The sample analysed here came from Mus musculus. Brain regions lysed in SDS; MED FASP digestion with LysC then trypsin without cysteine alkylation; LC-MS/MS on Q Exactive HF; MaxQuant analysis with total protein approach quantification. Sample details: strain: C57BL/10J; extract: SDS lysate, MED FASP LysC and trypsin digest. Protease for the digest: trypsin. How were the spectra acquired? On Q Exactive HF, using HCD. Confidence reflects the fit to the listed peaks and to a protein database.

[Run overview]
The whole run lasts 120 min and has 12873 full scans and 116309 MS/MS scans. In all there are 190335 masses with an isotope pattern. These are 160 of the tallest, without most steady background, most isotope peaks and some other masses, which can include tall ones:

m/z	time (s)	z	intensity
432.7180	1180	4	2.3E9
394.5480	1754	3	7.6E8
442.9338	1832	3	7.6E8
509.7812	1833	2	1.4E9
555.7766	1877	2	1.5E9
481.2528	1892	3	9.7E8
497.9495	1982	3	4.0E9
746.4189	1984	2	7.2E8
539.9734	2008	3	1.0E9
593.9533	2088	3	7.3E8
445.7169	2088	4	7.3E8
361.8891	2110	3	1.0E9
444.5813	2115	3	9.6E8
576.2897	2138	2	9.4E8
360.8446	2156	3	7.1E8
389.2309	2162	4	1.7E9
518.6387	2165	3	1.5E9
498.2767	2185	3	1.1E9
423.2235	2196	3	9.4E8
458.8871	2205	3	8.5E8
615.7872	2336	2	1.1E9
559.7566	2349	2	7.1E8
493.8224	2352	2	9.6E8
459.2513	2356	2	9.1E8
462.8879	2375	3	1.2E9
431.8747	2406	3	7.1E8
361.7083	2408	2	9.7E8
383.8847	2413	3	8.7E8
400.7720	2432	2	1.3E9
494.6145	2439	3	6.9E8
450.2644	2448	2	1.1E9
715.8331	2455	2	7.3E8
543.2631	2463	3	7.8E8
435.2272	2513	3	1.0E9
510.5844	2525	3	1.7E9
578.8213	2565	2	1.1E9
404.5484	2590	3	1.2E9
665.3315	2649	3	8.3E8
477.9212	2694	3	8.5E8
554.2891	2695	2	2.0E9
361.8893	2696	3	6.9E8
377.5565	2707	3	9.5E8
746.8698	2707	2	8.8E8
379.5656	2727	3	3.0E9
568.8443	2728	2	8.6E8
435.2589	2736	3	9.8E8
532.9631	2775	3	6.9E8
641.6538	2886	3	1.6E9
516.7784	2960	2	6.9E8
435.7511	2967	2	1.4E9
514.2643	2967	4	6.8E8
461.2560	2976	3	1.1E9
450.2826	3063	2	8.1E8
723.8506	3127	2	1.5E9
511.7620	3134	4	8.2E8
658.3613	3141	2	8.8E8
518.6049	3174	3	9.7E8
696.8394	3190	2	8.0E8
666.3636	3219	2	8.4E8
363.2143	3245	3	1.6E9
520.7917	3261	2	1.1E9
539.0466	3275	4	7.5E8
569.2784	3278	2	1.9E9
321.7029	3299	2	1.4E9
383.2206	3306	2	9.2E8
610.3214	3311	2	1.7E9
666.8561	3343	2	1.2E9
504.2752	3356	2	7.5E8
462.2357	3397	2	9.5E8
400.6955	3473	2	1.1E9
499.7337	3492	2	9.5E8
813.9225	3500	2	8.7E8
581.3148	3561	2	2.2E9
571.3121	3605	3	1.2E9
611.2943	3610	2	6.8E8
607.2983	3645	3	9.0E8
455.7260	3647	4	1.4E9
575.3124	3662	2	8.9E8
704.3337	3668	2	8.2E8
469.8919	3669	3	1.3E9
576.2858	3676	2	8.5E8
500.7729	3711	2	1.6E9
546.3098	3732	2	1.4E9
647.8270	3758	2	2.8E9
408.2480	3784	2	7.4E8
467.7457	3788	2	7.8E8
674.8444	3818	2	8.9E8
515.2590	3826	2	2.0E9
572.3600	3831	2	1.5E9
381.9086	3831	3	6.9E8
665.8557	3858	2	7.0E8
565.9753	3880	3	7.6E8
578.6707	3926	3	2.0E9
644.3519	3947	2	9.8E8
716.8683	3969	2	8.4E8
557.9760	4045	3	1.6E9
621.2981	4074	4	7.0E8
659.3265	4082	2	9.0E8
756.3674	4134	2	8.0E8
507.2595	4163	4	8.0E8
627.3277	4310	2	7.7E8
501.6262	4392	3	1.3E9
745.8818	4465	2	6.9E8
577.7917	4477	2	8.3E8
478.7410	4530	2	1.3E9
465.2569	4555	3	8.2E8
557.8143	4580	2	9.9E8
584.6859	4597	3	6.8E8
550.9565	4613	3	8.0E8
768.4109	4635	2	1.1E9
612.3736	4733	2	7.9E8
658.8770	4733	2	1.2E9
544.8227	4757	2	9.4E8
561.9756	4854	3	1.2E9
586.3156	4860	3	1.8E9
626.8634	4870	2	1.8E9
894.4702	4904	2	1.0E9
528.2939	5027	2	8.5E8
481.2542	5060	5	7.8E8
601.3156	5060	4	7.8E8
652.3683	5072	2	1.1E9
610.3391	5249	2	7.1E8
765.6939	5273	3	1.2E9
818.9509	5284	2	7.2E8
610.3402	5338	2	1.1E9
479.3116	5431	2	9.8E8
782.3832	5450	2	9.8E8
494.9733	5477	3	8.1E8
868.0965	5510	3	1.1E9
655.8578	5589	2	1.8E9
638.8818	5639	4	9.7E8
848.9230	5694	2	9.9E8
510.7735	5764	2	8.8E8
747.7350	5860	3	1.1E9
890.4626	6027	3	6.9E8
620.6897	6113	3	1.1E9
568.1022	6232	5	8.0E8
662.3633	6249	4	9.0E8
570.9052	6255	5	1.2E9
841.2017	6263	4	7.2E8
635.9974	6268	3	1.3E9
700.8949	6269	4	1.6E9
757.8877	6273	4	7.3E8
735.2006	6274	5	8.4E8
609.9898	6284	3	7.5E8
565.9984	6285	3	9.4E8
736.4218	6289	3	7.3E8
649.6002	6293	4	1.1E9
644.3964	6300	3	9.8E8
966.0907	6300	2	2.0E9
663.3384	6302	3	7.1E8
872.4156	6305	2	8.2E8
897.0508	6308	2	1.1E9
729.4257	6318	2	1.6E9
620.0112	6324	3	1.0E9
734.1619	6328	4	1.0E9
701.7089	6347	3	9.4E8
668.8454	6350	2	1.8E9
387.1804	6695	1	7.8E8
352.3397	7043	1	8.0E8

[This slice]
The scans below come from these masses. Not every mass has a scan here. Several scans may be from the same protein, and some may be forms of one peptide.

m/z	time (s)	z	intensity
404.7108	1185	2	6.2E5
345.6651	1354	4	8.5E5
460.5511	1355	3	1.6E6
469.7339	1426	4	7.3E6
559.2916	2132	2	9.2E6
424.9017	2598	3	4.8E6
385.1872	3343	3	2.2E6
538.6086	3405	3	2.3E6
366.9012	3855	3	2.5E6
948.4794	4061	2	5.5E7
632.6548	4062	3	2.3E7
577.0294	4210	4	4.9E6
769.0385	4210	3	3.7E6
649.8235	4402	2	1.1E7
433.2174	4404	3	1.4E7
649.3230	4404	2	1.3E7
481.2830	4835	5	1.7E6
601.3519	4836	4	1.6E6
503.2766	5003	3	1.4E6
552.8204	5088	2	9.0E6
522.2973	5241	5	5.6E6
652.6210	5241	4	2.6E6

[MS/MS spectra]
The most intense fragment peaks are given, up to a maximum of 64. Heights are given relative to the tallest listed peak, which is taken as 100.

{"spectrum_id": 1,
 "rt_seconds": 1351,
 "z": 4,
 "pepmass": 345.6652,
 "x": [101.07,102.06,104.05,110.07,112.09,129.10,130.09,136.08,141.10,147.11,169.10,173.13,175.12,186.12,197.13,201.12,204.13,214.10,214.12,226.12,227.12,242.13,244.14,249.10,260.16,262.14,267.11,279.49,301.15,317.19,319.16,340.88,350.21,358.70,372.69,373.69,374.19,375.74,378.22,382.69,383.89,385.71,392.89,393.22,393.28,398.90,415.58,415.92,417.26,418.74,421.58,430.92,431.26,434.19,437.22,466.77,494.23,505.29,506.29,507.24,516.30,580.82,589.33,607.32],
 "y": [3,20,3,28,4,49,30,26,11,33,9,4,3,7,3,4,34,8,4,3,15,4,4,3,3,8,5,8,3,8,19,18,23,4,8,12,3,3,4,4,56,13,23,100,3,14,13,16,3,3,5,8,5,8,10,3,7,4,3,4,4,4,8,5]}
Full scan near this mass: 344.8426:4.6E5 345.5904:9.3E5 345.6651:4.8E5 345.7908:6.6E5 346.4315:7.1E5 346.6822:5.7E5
Peptide matches:
1) SRYSLHENMDK (confidence 99%)
From: Monoacylglycerol lipase ABHD6 (Abhd6, Q8R2Y0)
Identified fragments:
m/z 147.11: y1 +K
m/z 262.14: y2 +D
m/z 244.14: b2 +SR
m/z 494.23: b4 +YS
m/z 607.32: b5 +L
m/z 372.69: b6++ +H
m/z 437.22: b7++ +E
m/z 129.10: y1-H2O
m/z 130.09: y1-NH3
m/z 227.12: b2-NH3
m/z 102.06: imm. E
m/z 104.05: imm. M
m/z 110.07: imm. H
m/z 112.09: imm. R-NH3
m/z 136.08: imm. Y

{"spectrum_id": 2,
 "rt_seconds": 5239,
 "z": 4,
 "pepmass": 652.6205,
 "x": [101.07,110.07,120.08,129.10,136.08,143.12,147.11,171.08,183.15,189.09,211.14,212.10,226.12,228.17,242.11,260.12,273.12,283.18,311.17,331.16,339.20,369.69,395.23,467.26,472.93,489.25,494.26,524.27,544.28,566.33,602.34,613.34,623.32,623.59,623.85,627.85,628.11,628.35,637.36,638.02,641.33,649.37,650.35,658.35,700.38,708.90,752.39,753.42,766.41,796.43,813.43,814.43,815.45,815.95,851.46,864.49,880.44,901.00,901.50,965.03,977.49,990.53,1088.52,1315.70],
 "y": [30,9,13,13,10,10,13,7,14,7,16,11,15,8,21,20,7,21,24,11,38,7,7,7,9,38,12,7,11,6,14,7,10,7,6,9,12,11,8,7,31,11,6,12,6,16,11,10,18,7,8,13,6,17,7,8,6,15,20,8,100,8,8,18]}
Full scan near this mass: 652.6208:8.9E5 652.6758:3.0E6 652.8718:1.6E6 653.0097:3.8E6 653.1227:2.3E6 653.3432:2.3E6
Peptide matches:
1) VPQQILQGLVDVRIPHNSFYRK (confidence 99%)
From: Monoacylglycerol lipase ABHD6 (Abhd6, Q8R2Y0)
Identified fragments:
m/z 147.11: y1 +K
m/z 700.38: y5
m/z 814.43: y6 +N
m/z 708.90: y11++
m/z 472.93: y11+++
m/z 766.41: y12++ +D
m/z 815.95: y13++ +V
m/z 901.00: y15++ +GL
m/z 965.03: y16++ +Q
m/z 627.85: y21++++
m/z 566.33: b5
m/z 864.49: b8 +LQG
m/z 129.10: y1-H2O
m/z 650.35: y10-H2O++
m/z 101.07: imm. Q
m/z 110.07: imm. H
m/z 120.08: imm. F
m/z 136.08: imm. Y
m/z 628.11: y21++++ isotope
m/z 628.35: y21++++ 2nd isotope
m/z 901.50: y15++ isotope
Apparently also in the isolation window: TSAAPGGVPLQPQDLEFTK (3+, m/z 652.68): b2 189.09, b3 260.12, b4 331.16, y3 395.23, y4 524.27, y5 637.36, b8 641.33, y6 752.39, b10 851.46, y7 880.44, y8 977.49, y11 1315.70

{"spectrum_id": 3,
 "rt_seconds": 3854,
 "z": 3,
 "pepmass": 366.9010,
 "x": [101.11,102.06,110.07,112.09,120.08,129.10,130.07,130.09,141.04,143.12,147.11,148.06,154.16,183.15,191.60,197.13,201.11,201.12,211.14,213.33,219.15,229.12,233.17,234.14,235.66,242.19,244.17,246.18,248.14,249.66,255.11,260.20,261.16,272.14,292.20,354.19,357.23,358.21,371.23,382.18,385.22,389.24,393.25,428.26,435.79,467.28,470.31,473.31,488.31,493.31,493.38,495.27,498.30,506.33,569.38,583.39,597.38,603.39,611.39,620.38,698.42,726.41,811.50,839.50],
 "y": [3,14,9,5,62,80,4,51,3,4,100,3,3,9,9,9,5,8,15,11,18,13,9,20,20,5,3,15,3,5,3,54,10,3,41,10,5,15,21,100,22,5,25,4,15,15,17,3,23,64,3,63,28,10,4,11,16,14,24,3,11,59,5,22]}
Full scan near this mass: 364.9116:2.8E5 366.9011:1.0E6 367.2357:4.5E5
Peptide matches:
1) IDRLIVELK (confidence 99%)
From: Elongation factor-like GTPase 1 (Efl1, Q8C0D5)
Identified fragments:
m/z 147.11: y1 +K
m/z 260.20: y2 +L
m/z 389.24: y3 +E
m/z 488.31: y4 +V
m/z 435.79: y7++ +RLI
m/z 493.31: y8++ +D
m/z 229.12: b2 +ID
m/z 385.22: b3 +R
m/z 498.30: b4 +L
m/z 249.66: b4++
m/z 611.39: b5 +I
m/z 839.50: b7 +VE
m/z 129.10: y1-H2O
m/z 130.09: y1-NH3
m/z 242.19: y2-H2O
m/z 371.23: y3-H2O
m/z 201.12: a2
m/z 357.23: a3
m/z 470.31: a4
m/z 583.39: a5
m/z 811.50: a7
m/z 272.14: int DR
m/z 101.11: imm. K
m/z 102.06: imm. E
m/z 112.09: imm. R-NH3

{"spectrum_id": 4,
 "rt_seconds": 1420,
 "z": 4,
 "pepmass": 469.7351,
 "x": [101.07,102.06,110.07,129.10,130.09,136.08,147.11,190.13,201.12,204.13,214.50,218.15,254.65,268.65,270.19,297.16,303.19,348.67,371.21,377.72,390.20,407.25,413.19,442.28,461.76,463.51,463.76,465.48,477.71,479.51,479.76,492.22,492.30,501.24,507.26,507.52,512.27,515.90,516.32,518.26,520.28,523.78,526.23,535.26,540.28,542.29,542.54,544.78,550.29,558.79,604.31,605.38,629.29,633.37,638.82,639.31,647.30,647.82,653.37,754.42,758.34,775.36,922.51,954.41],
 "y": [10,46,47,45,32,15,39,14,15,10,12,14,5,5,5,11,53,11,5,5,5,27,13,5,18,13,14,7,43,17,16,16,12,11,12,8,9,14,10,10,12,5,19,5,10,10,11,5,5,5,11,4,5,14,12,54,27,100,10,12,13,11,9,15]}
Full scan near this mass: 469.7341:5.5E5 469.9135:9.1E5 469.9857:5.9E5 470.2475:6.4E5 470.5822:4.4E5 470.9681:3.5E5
Peptide matches: no reliable match

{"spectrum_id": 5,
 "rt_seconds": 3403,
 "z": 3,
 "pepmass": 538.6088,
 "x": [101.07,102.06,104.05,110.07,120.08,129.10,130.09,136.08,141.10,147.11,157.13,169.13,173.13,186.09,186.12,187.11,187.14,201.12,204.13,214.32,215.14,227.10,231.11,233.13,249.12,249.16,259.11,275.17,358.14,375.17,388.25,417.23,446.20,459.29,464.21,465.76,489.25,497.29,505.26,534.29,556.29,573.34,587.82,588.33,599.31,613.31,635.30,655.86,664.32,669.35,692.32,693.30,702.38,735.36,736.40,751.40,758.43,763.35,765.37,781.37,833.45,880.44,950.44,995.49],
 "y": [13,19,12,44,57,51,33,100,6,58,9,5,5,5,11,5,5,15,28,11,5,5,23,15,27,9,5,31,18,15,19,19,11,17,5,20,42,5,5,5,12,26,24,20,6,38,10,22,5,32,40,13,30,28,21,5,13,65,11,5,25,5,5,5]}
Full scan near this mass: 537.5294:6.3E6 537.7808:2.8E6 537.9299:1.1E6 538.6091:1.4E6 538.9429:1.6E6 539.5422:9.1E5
Peptide matches:
1) EFYGRGAPYNALAGK (confidence 99%)
From: Neudesin (Nenf, Q9CQ45)
Identified fragments:
m/z 147.11: y1 +K
m/z 204.13: y2 +G
m/z 275.17: y3 +A
m/z 388.25: y4 +L
m/z 459.29: y5 +A
m/z 573.34: y6 +N
m/z 736.40: y7 +Y
m/z 833.45: y8 +P
m/z 417.23: y8++
m/z 587.82: y12++
m/z 669.35: y13++ +Y
m/z 781.37: b7
m/z 129.10: y1-H2O
m/z 130.09: y1-NH3
m/z 186.12: y2-H2O
m/z 187.11: y2-NH3
m/z 259.11: b2-H2O
m/z 635.30: b5-H2O
m/z 692.32: b6-H2O
m/z 693.30: b6-NH3
m/z 763.35: b7-H2O
m/z 102.06: a1
m/z 249.12: a2
m/z 375.17: int PYN
m/z 446.20: int APYN
m/z 120.08: imm. F
m/z 136.08: imm. Y

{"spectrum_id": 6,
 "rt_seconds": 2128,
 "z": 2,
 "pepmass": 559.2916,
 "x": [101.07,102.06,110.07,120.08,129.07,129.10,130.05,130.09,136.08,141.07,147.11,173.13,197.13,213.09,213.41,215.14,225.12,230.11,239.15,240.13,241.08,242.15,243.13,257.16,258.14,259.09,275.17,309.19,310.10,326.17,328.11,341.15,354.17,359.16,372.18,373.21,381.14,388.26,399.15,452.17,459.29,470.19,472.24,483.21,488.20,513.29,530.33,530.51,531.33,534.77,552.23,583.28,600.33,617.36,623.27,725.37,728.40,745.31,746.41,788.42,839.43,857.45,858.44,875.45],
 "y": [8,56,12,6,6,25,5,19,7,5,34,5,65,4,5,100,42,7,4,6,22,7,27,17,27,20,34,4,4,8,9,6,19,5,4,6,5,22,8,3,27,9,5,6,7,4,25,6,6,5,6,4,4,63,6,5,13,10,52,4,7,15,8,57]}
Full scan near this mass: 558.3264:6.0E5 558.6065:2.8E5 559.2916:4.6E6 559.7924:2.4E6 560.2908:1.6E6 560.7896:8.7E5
Peptide matches:
1) ELEESAAIQK (confidence 99%)
From: Monoacylglycerol lipase ABHD6 (Abhd6, Q8R2Y0)
Identified fragments:
m/z 147.11: y1 +K
m/z 275.17: y2 +Q
m/z 388.26: y3 +I
m/z 459.29: y4 +A
m/z 530.33: y5 +A
m/z 617.36: y6 +S
m/z 309.19: y6++
m/z 746.41: y7 +E
m/z 875.45: y8 +E
m/z 243.13: b2 +EL
m/z 372.18: b3 +E
m/z 129.10: y1-H2O
m/z 130.09: y1-NH3
m/z 257.16: y2-H2O
m/z 258.14: y2-NH3
m/z 600.33: y6-NH3
m/z 728.40: y7-H2O
m/z 225.12: b2-H2O
m/z 354.17: b3-H2O
m/z 483.21: b4-H2O
m/z 102.06: a1
m/z 215.14: a2
m/z 230.11: int SAA
m/z 241.08: int EE-H2O
m/z 242.15: int IQ
m/z 259.09: int EE
m/z 359.16: int ESAA
m/z 101.07: imm. Q

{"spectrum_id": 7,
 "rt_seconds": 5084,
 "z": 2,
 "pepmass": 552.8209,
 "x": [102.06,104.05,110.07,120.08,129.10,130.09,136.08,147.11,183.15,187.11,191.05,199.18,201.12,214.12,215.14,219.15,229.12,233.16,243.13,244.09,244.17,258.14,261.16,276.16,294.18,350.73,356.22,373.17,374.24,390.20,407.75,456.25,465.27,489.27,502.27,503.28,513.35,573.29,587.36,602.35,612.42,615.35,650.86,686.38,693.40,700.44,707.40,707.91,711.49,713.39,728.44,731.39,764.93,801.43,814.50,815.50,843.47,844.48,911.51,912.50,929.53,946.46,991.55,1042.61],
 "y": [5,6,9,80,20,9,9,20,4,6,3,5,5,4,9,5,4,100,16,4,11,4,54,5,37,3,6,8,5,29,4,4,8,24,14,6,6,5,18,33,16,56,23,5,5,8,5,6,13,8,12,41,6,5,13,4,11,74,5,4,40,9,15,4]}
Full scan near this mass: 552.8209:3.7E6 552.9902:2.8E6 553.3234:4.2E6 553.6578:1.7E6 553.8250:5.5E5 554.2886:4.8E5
Peptide matches:
1) LFLEIVNEK (confidence 99%)
From: Monoacylglycerol lipase ABHD6 (Abhd6, Q8R2Y0)
Identified fragments:
m/z 147.11: y1 +K
m/z 276.16: y2 +E
m/z 390.20: y3 +N
m/z 489.27: y4 +V
m/z 602.35: y5 +I
m/z 731.39: y6 +E
m/z 844.48: y7 +L
m/z 991.55: y8 +F
m/z 261.16: b2 +LF
m/z 374.24: b3 +L
m/z 503.28: b4 +E
m/z 129.10: y1-H2O
m/z 130.09: y1-NH3
m/z 258.14: y2-H2O
m/z 373.17: y3-NH3
m/z 713.39: y6-H2O
m/z 233.16: a2
m/z 214.12: int VN
m/z 215.14: int LE-CO
m/z 243.13: int LE
m/z 244.09: int NE
m/z 356.22: int LEI
m/z 456.25: int EIVN
m/z 102.06: imm. E
m/z 120.08: imm. F

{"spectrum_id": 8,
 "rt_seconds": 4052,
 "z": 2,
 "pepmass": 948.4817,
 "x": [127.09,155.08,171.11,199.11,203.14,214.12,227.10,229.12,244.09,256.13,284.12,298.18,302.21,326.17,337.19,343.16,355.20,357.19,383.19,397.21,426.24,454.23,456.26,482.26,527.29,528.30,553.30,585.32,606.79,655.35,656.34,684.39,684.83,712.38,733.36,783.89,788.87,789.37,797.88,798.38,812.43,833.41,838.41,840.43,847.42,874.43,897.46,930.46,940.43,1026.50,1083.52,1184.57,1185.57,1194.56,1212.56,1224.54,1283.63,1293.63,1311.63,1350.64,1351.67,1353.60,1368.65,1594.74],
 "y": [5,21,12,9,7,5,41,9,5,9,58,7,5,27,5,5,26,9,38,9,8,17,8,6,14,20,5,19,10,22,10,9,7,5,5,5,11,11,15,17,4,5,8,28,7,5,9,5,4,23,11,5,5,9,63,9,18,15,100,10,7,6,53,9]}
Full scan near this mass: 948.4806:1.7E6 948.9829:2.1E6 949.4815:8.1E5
Peptide matches:
1) EARVAQGQGEGEVGPEVAL (confidence 99%)
From: NADH dehydrogenase [ubiquinone] 1 beta subcomplex subunit 7 (Ndufb7, Q9CR61)
Identified fragments:
m/z 203.14: y2 +AL
m/z 302.21: y3 +V
m/z 528.30: y5 +PE
m/z 585.32: y6 +G
m/z 684.39: y7 +V
m/z 1184.57: y12
m/z 357.19: b3 +EAR
m/z 456.26: b4 +V
m/z 527.29: b5 +A
m/z 655.35: b6 +Q
m/z 712.38: b7 +G
m/z 840.43: b8 +Q
m/z 897.46: b9 +G
m/z 1026.50: b10 +E
m/z 1083.52: b11 +G
m/z 1212.56: b12 +E
m/z 606.79: b12++
m/z 1311.63: b13 +V
m/z 1368.65: b14 +G
m/z 684.83: b14++
m/z 733.36: b15++ +P
m/z 1594.74: b16 +E
m/z 797.88: b16++
m/z 847.42: b17++ +V
m/z 1351.67: y14-H2O
m/z 1194.56: b12-H2O
m/z 1293.63: b13-H2O
m/z 1350.64: b14-H2O
m/z 788.87: b16-H2O++
m/z 838.41: b17-H2O++
m/z 1283.63: a13
m/z 127.09: int GP-CO
m/z 155.08: int GP
m/z 171.11: int VA
m/z 199.11: int PE-CO
m/z 227.10: int PE
m/z 229.12: int EV
m/z 244.09: int GEG
m/z 284.12: int GPE
m/z 326.17: int PEV
m/z 343.16: int GEVG
m/z 383.19: int EVGP
m/z 397.21: int PEVA
m/z 789.37: b16-H2O++ isotope
m/z 798.38: b16++ isotope
m/z 1185.57: y12 isotope

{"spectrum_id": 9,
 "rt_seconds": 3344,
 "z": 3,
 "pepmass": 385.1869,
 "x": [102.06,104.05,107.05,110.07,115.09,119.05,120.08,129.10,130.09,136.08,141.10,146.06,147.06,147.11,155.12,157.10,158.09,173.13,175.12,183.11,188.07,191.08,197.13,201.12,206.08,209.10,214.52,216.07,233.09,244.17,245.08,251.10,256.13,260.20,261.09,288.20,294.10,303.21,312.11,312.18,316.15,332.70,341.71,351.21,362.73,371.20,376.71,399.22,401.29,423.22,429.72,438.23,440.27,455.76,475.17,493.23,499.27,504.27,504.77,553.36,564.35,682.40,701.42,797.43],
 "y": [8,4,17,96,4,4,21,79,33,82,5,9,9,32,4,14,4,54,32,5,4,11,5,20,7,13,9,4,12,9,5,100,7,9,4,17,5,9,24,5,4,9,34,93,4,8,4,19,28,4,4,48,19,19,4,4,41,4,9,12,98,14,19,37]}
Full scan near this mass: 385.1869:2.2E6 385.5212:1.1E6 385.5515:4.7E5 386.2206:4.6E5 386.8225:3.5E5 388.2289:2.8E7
Peptide matches:
1) DYCAHYLIR (confidence 99%)
From: NADH dehydrogenase [ubiquinone] 1 beta subcomplex subunit 7 (Ndufb7, Q9CR61)
Identified fragments:
m/z 175.12: y1 +R
m/z 288.20: y2 +I
m/z 401.29: y3 +L
m/z 564.35: y4 +Y
m/z 701.42: y5 +H
m/z 351.21: y5++
m/z 438.23: y7++ +CA
m/z 158.09: y1-NH3
m/z 429.72: y7-NH3++
m/z 261.09: b2-H2O
m/z 251.10: a2
m/z 209.10: int AH
m/z 312.11: int CAH
m/z 475.17: int YCAH
m/z 110.07: imm. H
m/z 136.08: imm. Y

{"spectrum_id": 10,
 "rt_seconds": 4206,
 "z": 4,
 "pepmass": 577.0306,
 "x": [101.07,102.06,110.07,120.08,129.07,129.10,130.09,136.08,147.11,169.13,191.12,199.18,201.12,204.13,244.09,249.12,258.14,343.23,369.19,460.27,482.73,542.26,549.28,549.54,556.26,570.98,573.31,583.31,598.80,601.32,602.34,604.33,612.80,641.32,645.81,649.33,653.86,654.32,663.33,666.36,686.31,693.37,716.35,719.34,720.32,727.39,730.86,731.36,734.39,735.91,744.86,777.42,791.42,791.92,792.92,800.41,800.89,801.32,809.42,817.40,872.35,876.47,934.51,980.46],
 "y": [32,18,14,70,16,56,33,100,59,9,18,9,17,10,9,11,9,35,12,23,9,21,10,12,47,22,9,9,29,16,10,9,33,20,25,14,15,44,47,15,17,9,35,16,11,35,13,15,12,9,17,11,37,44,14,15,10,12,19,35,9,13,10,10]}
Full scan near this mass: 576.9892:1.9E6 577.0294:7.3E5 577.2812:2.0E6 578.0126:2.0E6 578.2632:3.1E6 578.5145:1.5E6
Peptide matches:
1) TNERRGFCFITYTDEEPVK (confidence 99%)
From: Heterogeneous nuclear ribonucleoprotein D-like (Hnrnpdl, Q9Z130)
Identified fragments:
m/z 147.11: y1 +K
m/z 343.23: y3 +PV
m/z 601.32: y5 +EE
m/z 716.35: y6 +D
m/z 817.40: y7 +T
m/z 980.46: y8 +Y
m/z 654.32: y16+++
m/z 482.73: b8++
m/z 556.26: b9++ +F
m/z 612.80: b10++ +I
m/z 663.33: b11++ +T
m/z 744.86: b12++ +Y
m/z 129.10: y1-H2O
m/z 130.09: y1-NH3
m/z 244.09: int NE
m/z 102.06: imm. E
m/z 120.08: imm. F
m/z 136.08: imm. Y

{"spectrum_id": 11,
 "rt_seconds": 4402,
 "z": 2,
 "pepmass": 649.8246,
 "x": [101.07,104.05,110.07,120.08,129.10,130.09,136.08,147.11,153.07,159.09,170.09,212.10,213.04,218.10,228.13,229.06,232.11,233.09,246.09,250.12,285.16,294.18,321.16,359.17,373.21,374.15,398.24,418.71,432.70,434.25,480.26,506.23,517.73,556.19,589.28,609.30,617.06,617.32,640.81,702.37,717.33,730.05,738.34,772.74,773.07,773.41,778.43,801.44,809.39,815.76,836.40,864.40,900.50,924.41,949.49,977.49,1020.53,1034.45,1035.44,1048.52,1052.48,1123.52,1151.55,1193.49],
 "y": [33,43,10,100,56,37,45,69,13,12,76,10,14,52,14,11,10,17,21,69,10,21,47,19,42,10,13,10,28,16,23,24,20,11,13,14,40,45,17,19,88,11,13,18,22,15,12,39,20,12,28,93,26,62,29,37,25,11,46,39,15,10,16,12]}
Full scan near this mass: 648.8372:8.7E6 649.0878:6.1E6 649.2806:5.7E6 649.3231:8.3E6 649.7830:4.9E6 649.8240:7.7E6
Peptide matches:
1) RDSFPNFLACK with an M+1 precursor (confidence 99%)
From: NADH dehydrogenase [ubiquinone] 1 beta subcomplex subunit 7 (Ndufb7, Q9CR61)
Identified fragments:
m/z 147.11: y1 +K
m/z 250.12: y2 +C
m/z 321.16: y3 +A
m/z 434.25: y4 +L
m/z 359.17: b3 +RDS
m/z 506.23: b4 +F
m/z 717.33: b6 +PN
m/z 864.40: b7 +F
m/z 432.70: b7++
m/z 977.49: b8 +L
m/z 1048.52: b9 +A
m/z 129.10: y1-H2O
m/z 130.09: y1-NH3
m/z 232.11: y2-H2O
m/z 233.09: y2-NH3
m/z 1123.52: y10-H2O
m/z 836.40: a7
m/z 949.49: a8
m/z 1020.53: a9
m/z 640.81: prec-NH3++
m/z 120.08: imm. F

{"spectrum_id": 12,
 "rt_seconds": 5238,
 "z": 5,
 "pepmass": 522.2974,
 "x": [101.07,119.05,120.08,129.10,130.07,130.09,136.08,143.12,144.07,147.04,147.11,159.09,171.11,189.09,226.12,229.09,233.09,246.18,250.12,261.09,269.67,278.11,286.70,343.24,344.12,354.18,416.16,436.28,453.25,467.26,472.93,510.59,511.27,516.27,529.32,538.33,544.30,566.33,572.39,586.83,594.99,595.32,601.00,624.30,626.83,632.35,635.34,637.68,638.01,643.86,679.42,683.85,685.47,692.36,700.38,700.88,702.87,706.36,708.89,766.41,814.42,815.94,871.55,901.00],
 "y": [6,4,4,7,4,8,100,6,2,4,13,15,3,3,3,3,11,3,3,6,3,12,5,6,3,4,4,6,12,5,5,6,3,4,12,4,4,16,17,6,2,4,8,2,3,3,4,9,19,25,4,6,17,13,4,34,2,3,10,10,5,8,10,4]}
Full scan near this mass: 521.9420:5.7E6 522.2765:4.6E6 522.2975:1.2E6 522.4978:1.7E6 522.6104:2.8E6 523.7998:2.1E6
Same neutral mass as scan 2, in a different charge state and at about the same time. The peaks in common include scan 2's y1, y5, y6, y11++, y11+++, y12++, y13++ and y15++.
Peptide matches:
1) VPQQILQGLVDVRIPHNSFYRK (confidence 90%)
From: Monoacylglycerol lipase ABHD6 (Abhd6, Q8R2Y0)
Identified fragments:
m/z 147.11: y1 +K
m/z 700.38: y5
m/z 814.42: y6 +N
m/z 708.89: y11++
m/z 472.93: y11+++
m/z 766.41: y12++ +D
m/z 815.94: y13++ +V
m/z 544.30: y13+++
m/z 901.00: y15++ +GL
m/z 601.00: y15+++
m/z 453.25: b4
m/z 566.33: b5 +I
m/z 679.42: b6 +L
m/z 129.10: y1-H2O
m/z 130.09: y1-NH3
m/z 538.33: a5
m/z 143.12: int GL-CO
m/z 171.11: int GL
m/z 226.12: int PQ
m/z 354.18: int PQQ
m/z 467.26: int PQQI
m/z 101.07: imm. Q
m/z 120.08: imm. F
m/z 136.08: imm. Y

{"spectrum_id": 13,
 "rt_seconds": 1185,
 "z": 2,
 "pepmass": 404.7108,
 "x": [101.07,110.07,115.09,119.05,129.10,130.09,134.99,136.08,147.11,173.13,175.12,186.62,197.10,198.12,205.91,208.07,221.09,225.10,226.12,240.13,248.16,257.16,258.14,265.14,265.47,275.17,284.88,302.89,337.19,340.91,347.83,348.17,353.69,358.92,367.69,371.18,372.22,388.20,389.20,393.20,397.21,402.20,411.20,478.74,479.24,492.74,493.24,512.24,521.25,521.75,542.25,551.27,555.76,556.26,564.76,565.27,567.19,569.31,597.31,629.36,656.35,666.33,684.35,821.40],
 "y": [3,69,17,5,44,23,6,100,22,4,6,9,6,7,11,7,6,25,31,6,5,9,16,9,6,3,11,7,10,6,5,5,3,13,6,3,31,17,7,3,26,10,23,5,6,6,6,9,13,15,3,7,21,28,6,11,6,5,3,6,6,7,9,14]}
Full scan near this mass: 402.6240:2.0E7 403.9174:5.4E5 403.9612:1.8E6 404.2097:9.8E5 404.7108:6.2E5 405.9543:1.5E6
Peptide matches: unassigned

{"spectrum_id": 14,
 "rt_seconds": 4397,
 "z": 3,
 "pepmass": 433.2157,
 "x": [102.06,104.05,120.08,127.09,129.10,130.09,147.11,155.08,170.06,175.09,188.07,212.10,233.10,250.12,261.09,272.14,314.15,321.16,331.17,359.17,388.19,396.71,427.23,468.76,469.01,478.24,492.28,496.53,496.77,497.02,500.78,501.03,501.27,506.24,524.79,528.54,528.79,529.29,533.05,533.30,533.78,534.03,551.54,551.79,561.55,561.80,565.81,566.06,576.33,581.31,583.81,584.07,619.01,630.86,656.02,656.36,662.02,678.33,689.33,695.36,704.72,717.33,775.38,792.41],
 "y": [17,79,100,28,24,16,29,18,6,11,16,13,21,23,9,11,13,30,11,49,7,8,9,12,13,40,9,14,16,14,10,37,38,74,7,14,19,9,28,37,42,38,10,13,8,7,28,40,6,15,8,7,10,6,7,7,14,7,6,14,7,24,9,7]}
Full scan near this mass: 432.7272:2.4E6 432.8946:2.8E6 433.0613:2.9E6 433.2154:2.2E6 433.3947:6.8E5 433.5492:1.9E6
Peptide matches:
1) RDSFPNFLACK (confidence 99%)
From: NADH dehydrogenase [ubiquinone] 1 beta subcomplex subunit 7 (Ndufb7, Q9CR61)
Identified fragments:
m/z 147.11: y1 +K
m/z 250.12: y2 +C
m/z 321.16: y3 +A
m/z 581.31: y5 +FL
m/z 695.36: y6 +N
m/z 792.41: y7 +P
m/z 396.71: y7++
m/z 272.14: b2 +RD
m/z 359.17: b3 +S
m/z 506.24: b4 +F
m/z 717.33: b6 +PN
m/z 129.10: y1-H2O
m/z 130.09: y1-NH3
m/z 233.10: y2-NH3
m/z 678.33: y6-NH3
m/z 775.38: y7-NH3
m/z 388.19: y7-NH3++
m/z 331.17: a3
m/z 478.24: a4
m/z 689.33: a6
m/z 120.08: imm. F

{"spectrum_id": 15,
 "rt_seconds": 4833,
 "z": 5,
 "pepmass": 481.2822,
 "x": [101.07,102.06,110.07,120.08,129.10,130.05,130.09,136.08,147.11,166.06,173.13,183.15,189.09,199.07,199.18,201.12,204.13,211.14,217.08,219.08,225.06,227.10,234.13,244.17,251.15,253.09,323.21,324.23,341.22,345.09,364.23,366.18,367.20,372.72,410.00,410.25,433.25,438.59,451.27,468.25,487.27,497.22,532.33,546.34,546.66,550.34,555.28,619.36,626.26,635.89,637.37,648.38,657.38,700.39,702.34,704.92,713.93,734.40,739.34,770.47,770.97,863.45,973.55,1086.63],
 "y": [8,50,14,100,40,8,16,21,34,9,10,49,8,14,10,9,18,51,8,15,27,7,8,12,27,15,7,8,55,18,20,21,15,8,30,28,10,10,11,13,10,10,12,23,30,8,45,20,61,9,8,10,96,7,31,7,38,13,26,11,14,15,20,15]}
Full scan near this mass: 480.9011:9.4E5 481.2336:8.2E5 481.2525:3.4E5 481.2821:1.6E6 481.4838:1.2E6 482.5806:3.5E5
Peptide matches:
1) IHISVSEPIIPFRETITKPPK (confidence 99%)
From: Elongation factor-like GTPase 1 (Efl1, Q8C0D5)
Identified fragments:
m/z 147.11: y1 +K
m/z 244.17: y2 +P
m/z 341.22: y3 +P
m/z 657.38: y11++
m/z 438.59: y11+++
m/z 713.93: y12++ +I
m/z 770.47: y13++ +I
m/z 546.34: y14+++ +P
m/z 251.15: b2 +IH
m/z 364.23: b3 +I
m/z 451.27: b4 +S
m/z 550.34: b5 +V
m/z 637.37: b6 +S
m/z 129.10: y1-H2O
m/z 130.09: y1-NH3
m/z 323.21: y3-H2O
m/z 648.38: y11-H2O++
m/z 704.92: y12-H2O++
m/z 433.25: b4-H2O
m/z 532.33: b5-H2O
m/z 619.36: b6-H2O
m/z 173.13: int IS-CO
m/z 183.15: int PI-CO
m/z 189.09: int SE-CO
m/z 199.07: int SE-H2O
m/z 201.12: int IS
m/z 211.14: int PI
m/z 217.08: int SE
m/z 227.10: int EP
m/z 324.23: int PII
m/z 102.06: imm. E
m/z 110.07: imm. H
m/z 120.08: imm. F
m/z 770.97: y13++ isotope
Apparently also in the isolation window: DHIMEIFSTYGK (3+, m/z 480.90): y2 204.13, b2 253.09, b3 366.18, y3 367.20, y4 468.25, b4 497.22, y5 555.28, b5 626.26, y6 702.34

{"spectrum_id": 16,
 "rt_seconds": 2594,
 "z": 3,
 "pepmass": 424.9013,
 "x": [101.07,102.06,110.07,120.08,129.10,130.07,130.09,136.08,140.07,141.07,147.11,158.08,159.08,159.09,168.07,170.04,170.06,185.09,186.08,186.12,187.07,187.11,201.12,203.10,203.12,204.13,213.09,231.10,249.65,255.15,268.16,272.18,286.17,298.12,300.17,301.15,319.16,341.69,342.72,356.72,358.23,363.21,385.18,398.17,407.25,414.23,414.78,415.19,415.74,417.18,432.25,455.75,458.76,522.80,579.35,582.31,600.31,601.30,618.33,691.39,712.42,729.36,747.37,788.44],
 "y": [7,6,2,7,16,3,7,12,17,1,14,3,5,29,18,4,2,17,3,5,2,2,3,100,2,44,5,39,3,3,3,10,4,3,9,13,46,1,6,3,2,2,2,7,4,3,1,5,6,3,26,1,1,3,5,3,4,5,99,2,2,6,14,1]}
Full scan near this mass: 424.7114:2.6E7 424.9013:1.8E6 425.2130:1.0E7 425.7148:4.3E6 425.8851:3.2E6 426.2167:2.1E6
Peptide matches:
1) RIHQFVECLK (confidence 90%)
From: Monoacylglycerol lipase ABHD6 (Abhd6, Q8R2Y0)
Identified fragments:
m/z 147.11: y1 +K
m/z 363.21: y3 +CL
m/z 407.25: b3 +RIH
m/z 268.16: b4++ +Q
m/z 341.69: b5++ +F
m/z 455.75: b7++ +VE
m/z 129.10: y1-H2O
m/z 130.09: y1-NH3
m/z 101.07: imm. Q
m/z 102.06: imm. E
m/z 110.07: imm. H
m/z 120.08: imm. F
Apparently also in the isolation window: TEWLDGK (2+, m/z 424.71): y2 204.13, b2 231.10, y3 319.16, b3 417.18, y4 432.25, y5 618.33, y6 747.37

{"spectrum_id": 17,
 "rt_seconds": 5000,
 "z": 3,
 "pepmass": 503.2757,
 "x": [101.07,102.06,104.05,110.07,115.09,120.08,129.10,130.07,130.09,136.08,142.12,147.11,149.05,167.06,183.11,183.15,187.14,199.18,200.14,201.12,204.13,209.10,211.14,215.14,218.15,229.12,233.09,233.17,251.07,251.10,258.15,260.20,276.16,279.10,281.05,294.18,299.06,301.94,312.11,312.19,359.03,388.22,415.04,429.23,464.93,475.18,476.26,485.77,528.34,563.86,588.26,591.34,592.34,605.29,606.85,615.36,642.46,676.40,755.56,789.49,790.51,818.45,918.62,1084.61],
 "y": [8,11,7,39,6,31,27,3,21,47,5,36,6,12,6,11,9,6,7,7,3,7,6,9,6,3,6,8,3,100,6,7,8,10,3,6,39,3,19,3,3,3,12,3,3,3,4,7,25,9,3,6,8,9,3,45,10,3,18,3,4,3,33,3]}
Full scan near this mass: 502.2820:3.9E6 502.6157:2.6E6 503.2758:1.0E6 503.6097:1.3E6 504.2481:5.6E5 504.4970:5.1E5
Relative to scan 9, the neutral mass is about 354.27 Da heavier. Shifted by that mass, divided by the ion's charge: scan 9's y2 to 642.46 (y5 here), y3 to 755.56 (y6 here), y4 to 918.62 (y7 here), y5++ to 528.34 (y8++ here), y7++ to 615.36 (y10++ here).
Peptide matches:
1) DYCAHYLIRLLK (confidence 99%)
From: NADH dehydrogenase [ubiquinone] 1 beta subcomplex subunit 7 (Ndufb7, Q9CR61)
Identified fragments:
m/z 147.11: y1 +K
m/z 260.20: y2 +L
m/z 187.14: y3++ +L
m/z 642.46: y5 +IR
m/z 755.56: y6 +L
m/z 918.62: y7 +Y
m/z 528.34: y8++ +H
m/z 563.86: y9++ +A
m/z 615.36: y10++ +C
m/z 464.93: y11+++ +Y
m/z 279.10: b2 +DY
m/z 129.10: y1-H2O
m/z 130.09: y1-NH3
m/z 606.85: y10-NH3++
m/z 251.10: a2
m/z 209.10: int AH
m/z 312.11: int CAH
m/z 475.18: int YCAH
m/z 110.07: imm. H
m/z 136.08: imm. Y

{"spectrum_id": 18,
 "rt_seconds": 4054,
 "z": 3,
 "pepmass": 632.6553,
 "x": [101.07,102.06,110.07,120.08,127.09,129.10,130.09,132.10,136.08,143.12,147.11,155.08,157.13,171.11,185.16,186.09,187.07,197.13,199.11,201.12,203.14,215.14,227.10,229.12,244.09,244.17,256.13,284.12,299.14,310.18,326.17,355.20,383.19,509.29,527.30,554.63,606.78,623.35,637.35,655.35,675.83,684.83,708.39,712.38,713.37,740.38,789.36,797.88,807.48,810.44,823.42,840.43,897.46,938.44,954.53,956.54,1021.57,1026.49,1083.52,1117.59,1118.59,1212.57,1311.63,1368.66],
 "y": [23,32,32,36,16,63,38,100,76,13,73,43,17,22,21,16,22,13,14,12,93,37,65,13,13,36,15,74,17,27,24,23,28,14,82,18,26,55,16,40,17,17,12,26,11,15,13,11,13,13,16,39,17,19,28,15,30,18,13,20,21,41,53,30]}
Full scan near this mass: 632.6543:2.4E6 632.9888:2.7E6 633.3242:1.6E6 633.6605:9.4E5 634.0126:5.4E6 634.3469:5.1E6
Same neutral mass as scan 8, at another charge and at about the same time. Shared peaks include that scan's b11, b12, b12++, b13, b14, b14++, b16++ and y2.
Peptide matches:
1) EARVAQGQGEGEVGPEVAL (confidence 99%)
From: NADH dehydrogenase [ubiquinone] 1 beta subcomplex subunit 7 (Ndufb7, Q9CR61)
Identified fragments:
m/z 132.10: y1 +L
m/z 203.14: y2 +A
m/z 527.30: b5
m/z 655.35: b6 +Q
m/z 712.38: b7 +G
m/z 840.43: b8 +Q
m/z 897.46: b9 +G
m/z 1026.49: b10 +E
m/z 1083.52: b11 +G
m/z 1212.57: b12 +E
m/z 606.78: b12++
m/z 1311.63: b13 +V
m/z 1368.66: b14 +G
m/z 684.83: b14++
m/z 797.88: b16++ +PE
m/z 509.29: b5-H2O
m/z 637.35: b6-H2O
m/z 823.42: b8-NH3
m/z 675.83: b14-H2O++
m/z 789.36: b16-NH3++
m/z 102.06: a1
m/z 244.09: int GEG
m/z 284.12: int GPE
m/z 326.17: int PEV
m/z 383.19: int EVGP
m/z 101.07: imm. Q

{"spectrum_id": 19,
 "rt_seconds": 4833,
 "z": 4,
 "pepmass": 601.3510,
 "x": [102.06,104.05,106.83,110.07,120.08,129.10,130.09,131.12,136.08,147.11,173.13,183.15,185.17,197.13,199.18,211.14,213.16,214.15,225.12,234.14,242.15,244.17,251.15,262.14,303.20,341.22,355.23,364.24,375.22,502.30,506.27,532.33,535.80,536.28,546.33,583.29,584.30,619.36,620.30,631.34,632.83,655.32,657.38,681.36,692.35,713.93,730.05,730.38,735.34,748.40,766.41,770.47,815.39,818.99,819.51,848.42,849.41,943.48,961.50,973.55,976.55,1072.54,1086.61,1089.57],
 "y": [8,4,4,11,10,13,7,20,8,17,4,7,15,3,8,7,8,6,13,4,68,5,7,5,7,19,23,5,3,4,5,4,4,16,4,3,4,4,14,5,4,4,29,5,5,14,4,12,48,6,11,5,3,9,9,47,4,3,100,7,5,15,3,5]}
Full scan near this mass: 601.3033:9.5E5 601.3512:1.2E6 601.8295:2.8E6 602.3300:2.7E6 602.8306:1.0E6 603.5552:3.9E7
Same neutral mass as scan 15, in a different charge state and at about the same time. Shared peaks include that scan's b3, y1, y2, y3, y11++, y12++, y13++ and y14+++.
Peptide matches:
1) IHISVSEPIIPFRETITKPPK (confidence 90%)
From: Elongation factor-like GTPase 1 (Efl1, Q8C0D5)
Identified fragments:
m/z 147.11: y1 +K
m/z 244.17: y2 +P
m/z 341.22: y3 +P
m/z 657.38: y11++
m/z 713.93: y12++ +I
m/z 770.47: y13++ +I
m/z 818.99: y14++ +P
m/z 546.33: y14+++
m/z 251.15: b2 +IH
m/z 364.24: b3 +I
m/z 766.41: b7
m/z 976.55: b9 +PI
m/z 129.10: y1-H2O
m/z 130.09: y1-NH3
m/z 532.33: b5-H2O
m/z 748.40: b7-H2O
m/z 102.06: imm. E
m/z 110.07: imm. H
m/z 120.08: imm. F

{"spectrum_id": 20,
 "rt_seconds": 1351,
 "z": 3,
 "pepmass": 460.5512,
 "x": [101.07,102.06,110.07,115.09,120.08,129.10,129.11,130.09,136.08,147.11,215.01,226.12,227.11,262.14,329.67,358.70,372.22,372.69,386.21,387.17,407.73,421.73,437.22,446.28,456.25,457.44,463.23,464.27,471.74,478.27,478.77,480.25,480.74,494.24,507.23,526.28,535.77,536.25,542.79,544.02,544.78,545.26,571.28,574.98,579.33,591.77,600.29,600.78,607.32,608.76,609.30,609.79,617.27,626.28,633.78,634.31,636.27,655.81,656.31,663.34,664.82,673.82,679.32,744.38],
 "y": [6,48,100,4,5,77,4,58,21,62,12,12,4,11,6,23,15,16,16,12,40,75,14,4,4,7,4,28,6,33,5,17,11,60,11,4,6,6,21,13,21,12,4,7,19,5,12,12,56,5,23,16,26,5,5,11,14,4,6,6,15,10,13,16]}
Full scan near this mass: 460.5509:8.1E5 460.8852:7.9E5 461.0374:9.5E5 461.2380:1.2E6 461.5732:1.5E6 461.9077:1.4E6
The same neutral mass as scan 1, in a different charge state and at about the same time. Recurring here: scan 1's b4, b5, b6++, b7++, y1 and y2.
Peptide matches:
1) SRYSLHENMDK (confidence 99%)
From: Monoacylglycerol lipase ABHD6 (Abhd6, Q8R2Y0)
Identified fragments:
m/z 147.11: y1 +K
m/z 262.14: y2 +D
m/z 636.27: y5 +ENM
m/z 387.17: y6++ +H
m/z 494.24: b4
m/z 607.32: b5 +L
m/z 744.38: b6 +H
m/z 372.69: b6++
m/z 437.22: b7++ +E
m/z 617.27: b10++ +NMD
m/z 129.10: y1-H2O
m/z 130.09: y1-NH3
m/z 227.11: b2-NH3
m/z 608.76: b10-NH3++
m/z 579.33: a5
m/z 102.06: imm. E
m/z 110.07: imm. H
m/z 129.11: imm. R
m/z 136.08: imm. Y

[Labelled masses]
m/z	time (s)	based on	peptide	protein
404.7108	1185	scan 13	unassigned	-
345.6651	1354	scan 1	SRYSLHENMDK	Abhd6
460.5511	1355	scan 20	SRYSLHENMDK	Abhd6
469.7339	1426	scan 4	unassigned	-
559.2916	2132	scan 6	ELEESAAIQK	Abhd6
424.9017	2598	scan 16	RIHQFVECLK	Abhd6
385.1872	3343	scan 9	DYCAHYLIR	Ndufb7
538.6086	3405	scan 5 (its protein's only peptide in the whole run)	EFYGRGAPYNALAGK	Nenf (rests on one peptide)
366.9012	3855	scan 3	IDRLIVELK	Efl1
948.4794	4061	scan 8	EARVAQGQGEGEVGPEVAL	Ndufb7
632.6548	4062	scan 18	EARVAQGQGEGEVGPEVAL	Ndufb7
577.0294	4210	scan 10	TNERRGFCFITYTDEEPVK	Hnrnpdl
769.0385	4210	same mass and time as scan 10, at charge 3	TNERRGFCFITYTDEEPVK	Hnrnpdl
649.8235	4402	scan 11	RDSFPNFLACK with an M+1 precursor	Ndufb7
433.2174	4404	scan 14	RDSFPNFLACK	Ndufb7
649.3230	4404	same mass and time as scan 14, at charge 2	RDSFPNFLACK	Ndufb7
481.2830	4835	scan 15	IHISVSEPIIPFRETITKPPK	Efl1
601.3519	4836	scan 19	IHISVSEPIIPFRETITKPPK	Efl1
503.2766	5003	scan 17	DYCAHYLIRLLK	Ndufb7
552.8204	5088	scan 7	LFLEIVNEK	Abhd6
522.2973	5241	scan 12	VPQQILQGLVDVRIPHNSFYRK	Abhd6
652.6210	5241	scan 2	VPQQILQGLVDVRIPHNSFYRK	Abhd6

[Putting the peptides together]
- Scans 1, 2, 6, 7, 12, 16 and 20: 5 peptides of Monoacylglycerol lipase ABHD6 (Abhd6, Q8R2Y0). These scans cover residues 127-136, 190-199 and 224-265 of its 336 residues.
- Scans 3, 15 and 19: 2 peptides of Elongation factor-like GTPase 1 (Efl1, Q8C0D5). These scans cover residues 148-156 and 681-701 of its 1127 residues.
- Scans 8, 9, 11, 14, 17 and 18: 4 peptides of NADH dehydrogenase [ubiquinone] 1 beta subcomplex subunit 7 (Ndufb7, Q9CR61). These scans cover residues 57-68, 71-81 and 119-137 of its 137 residues.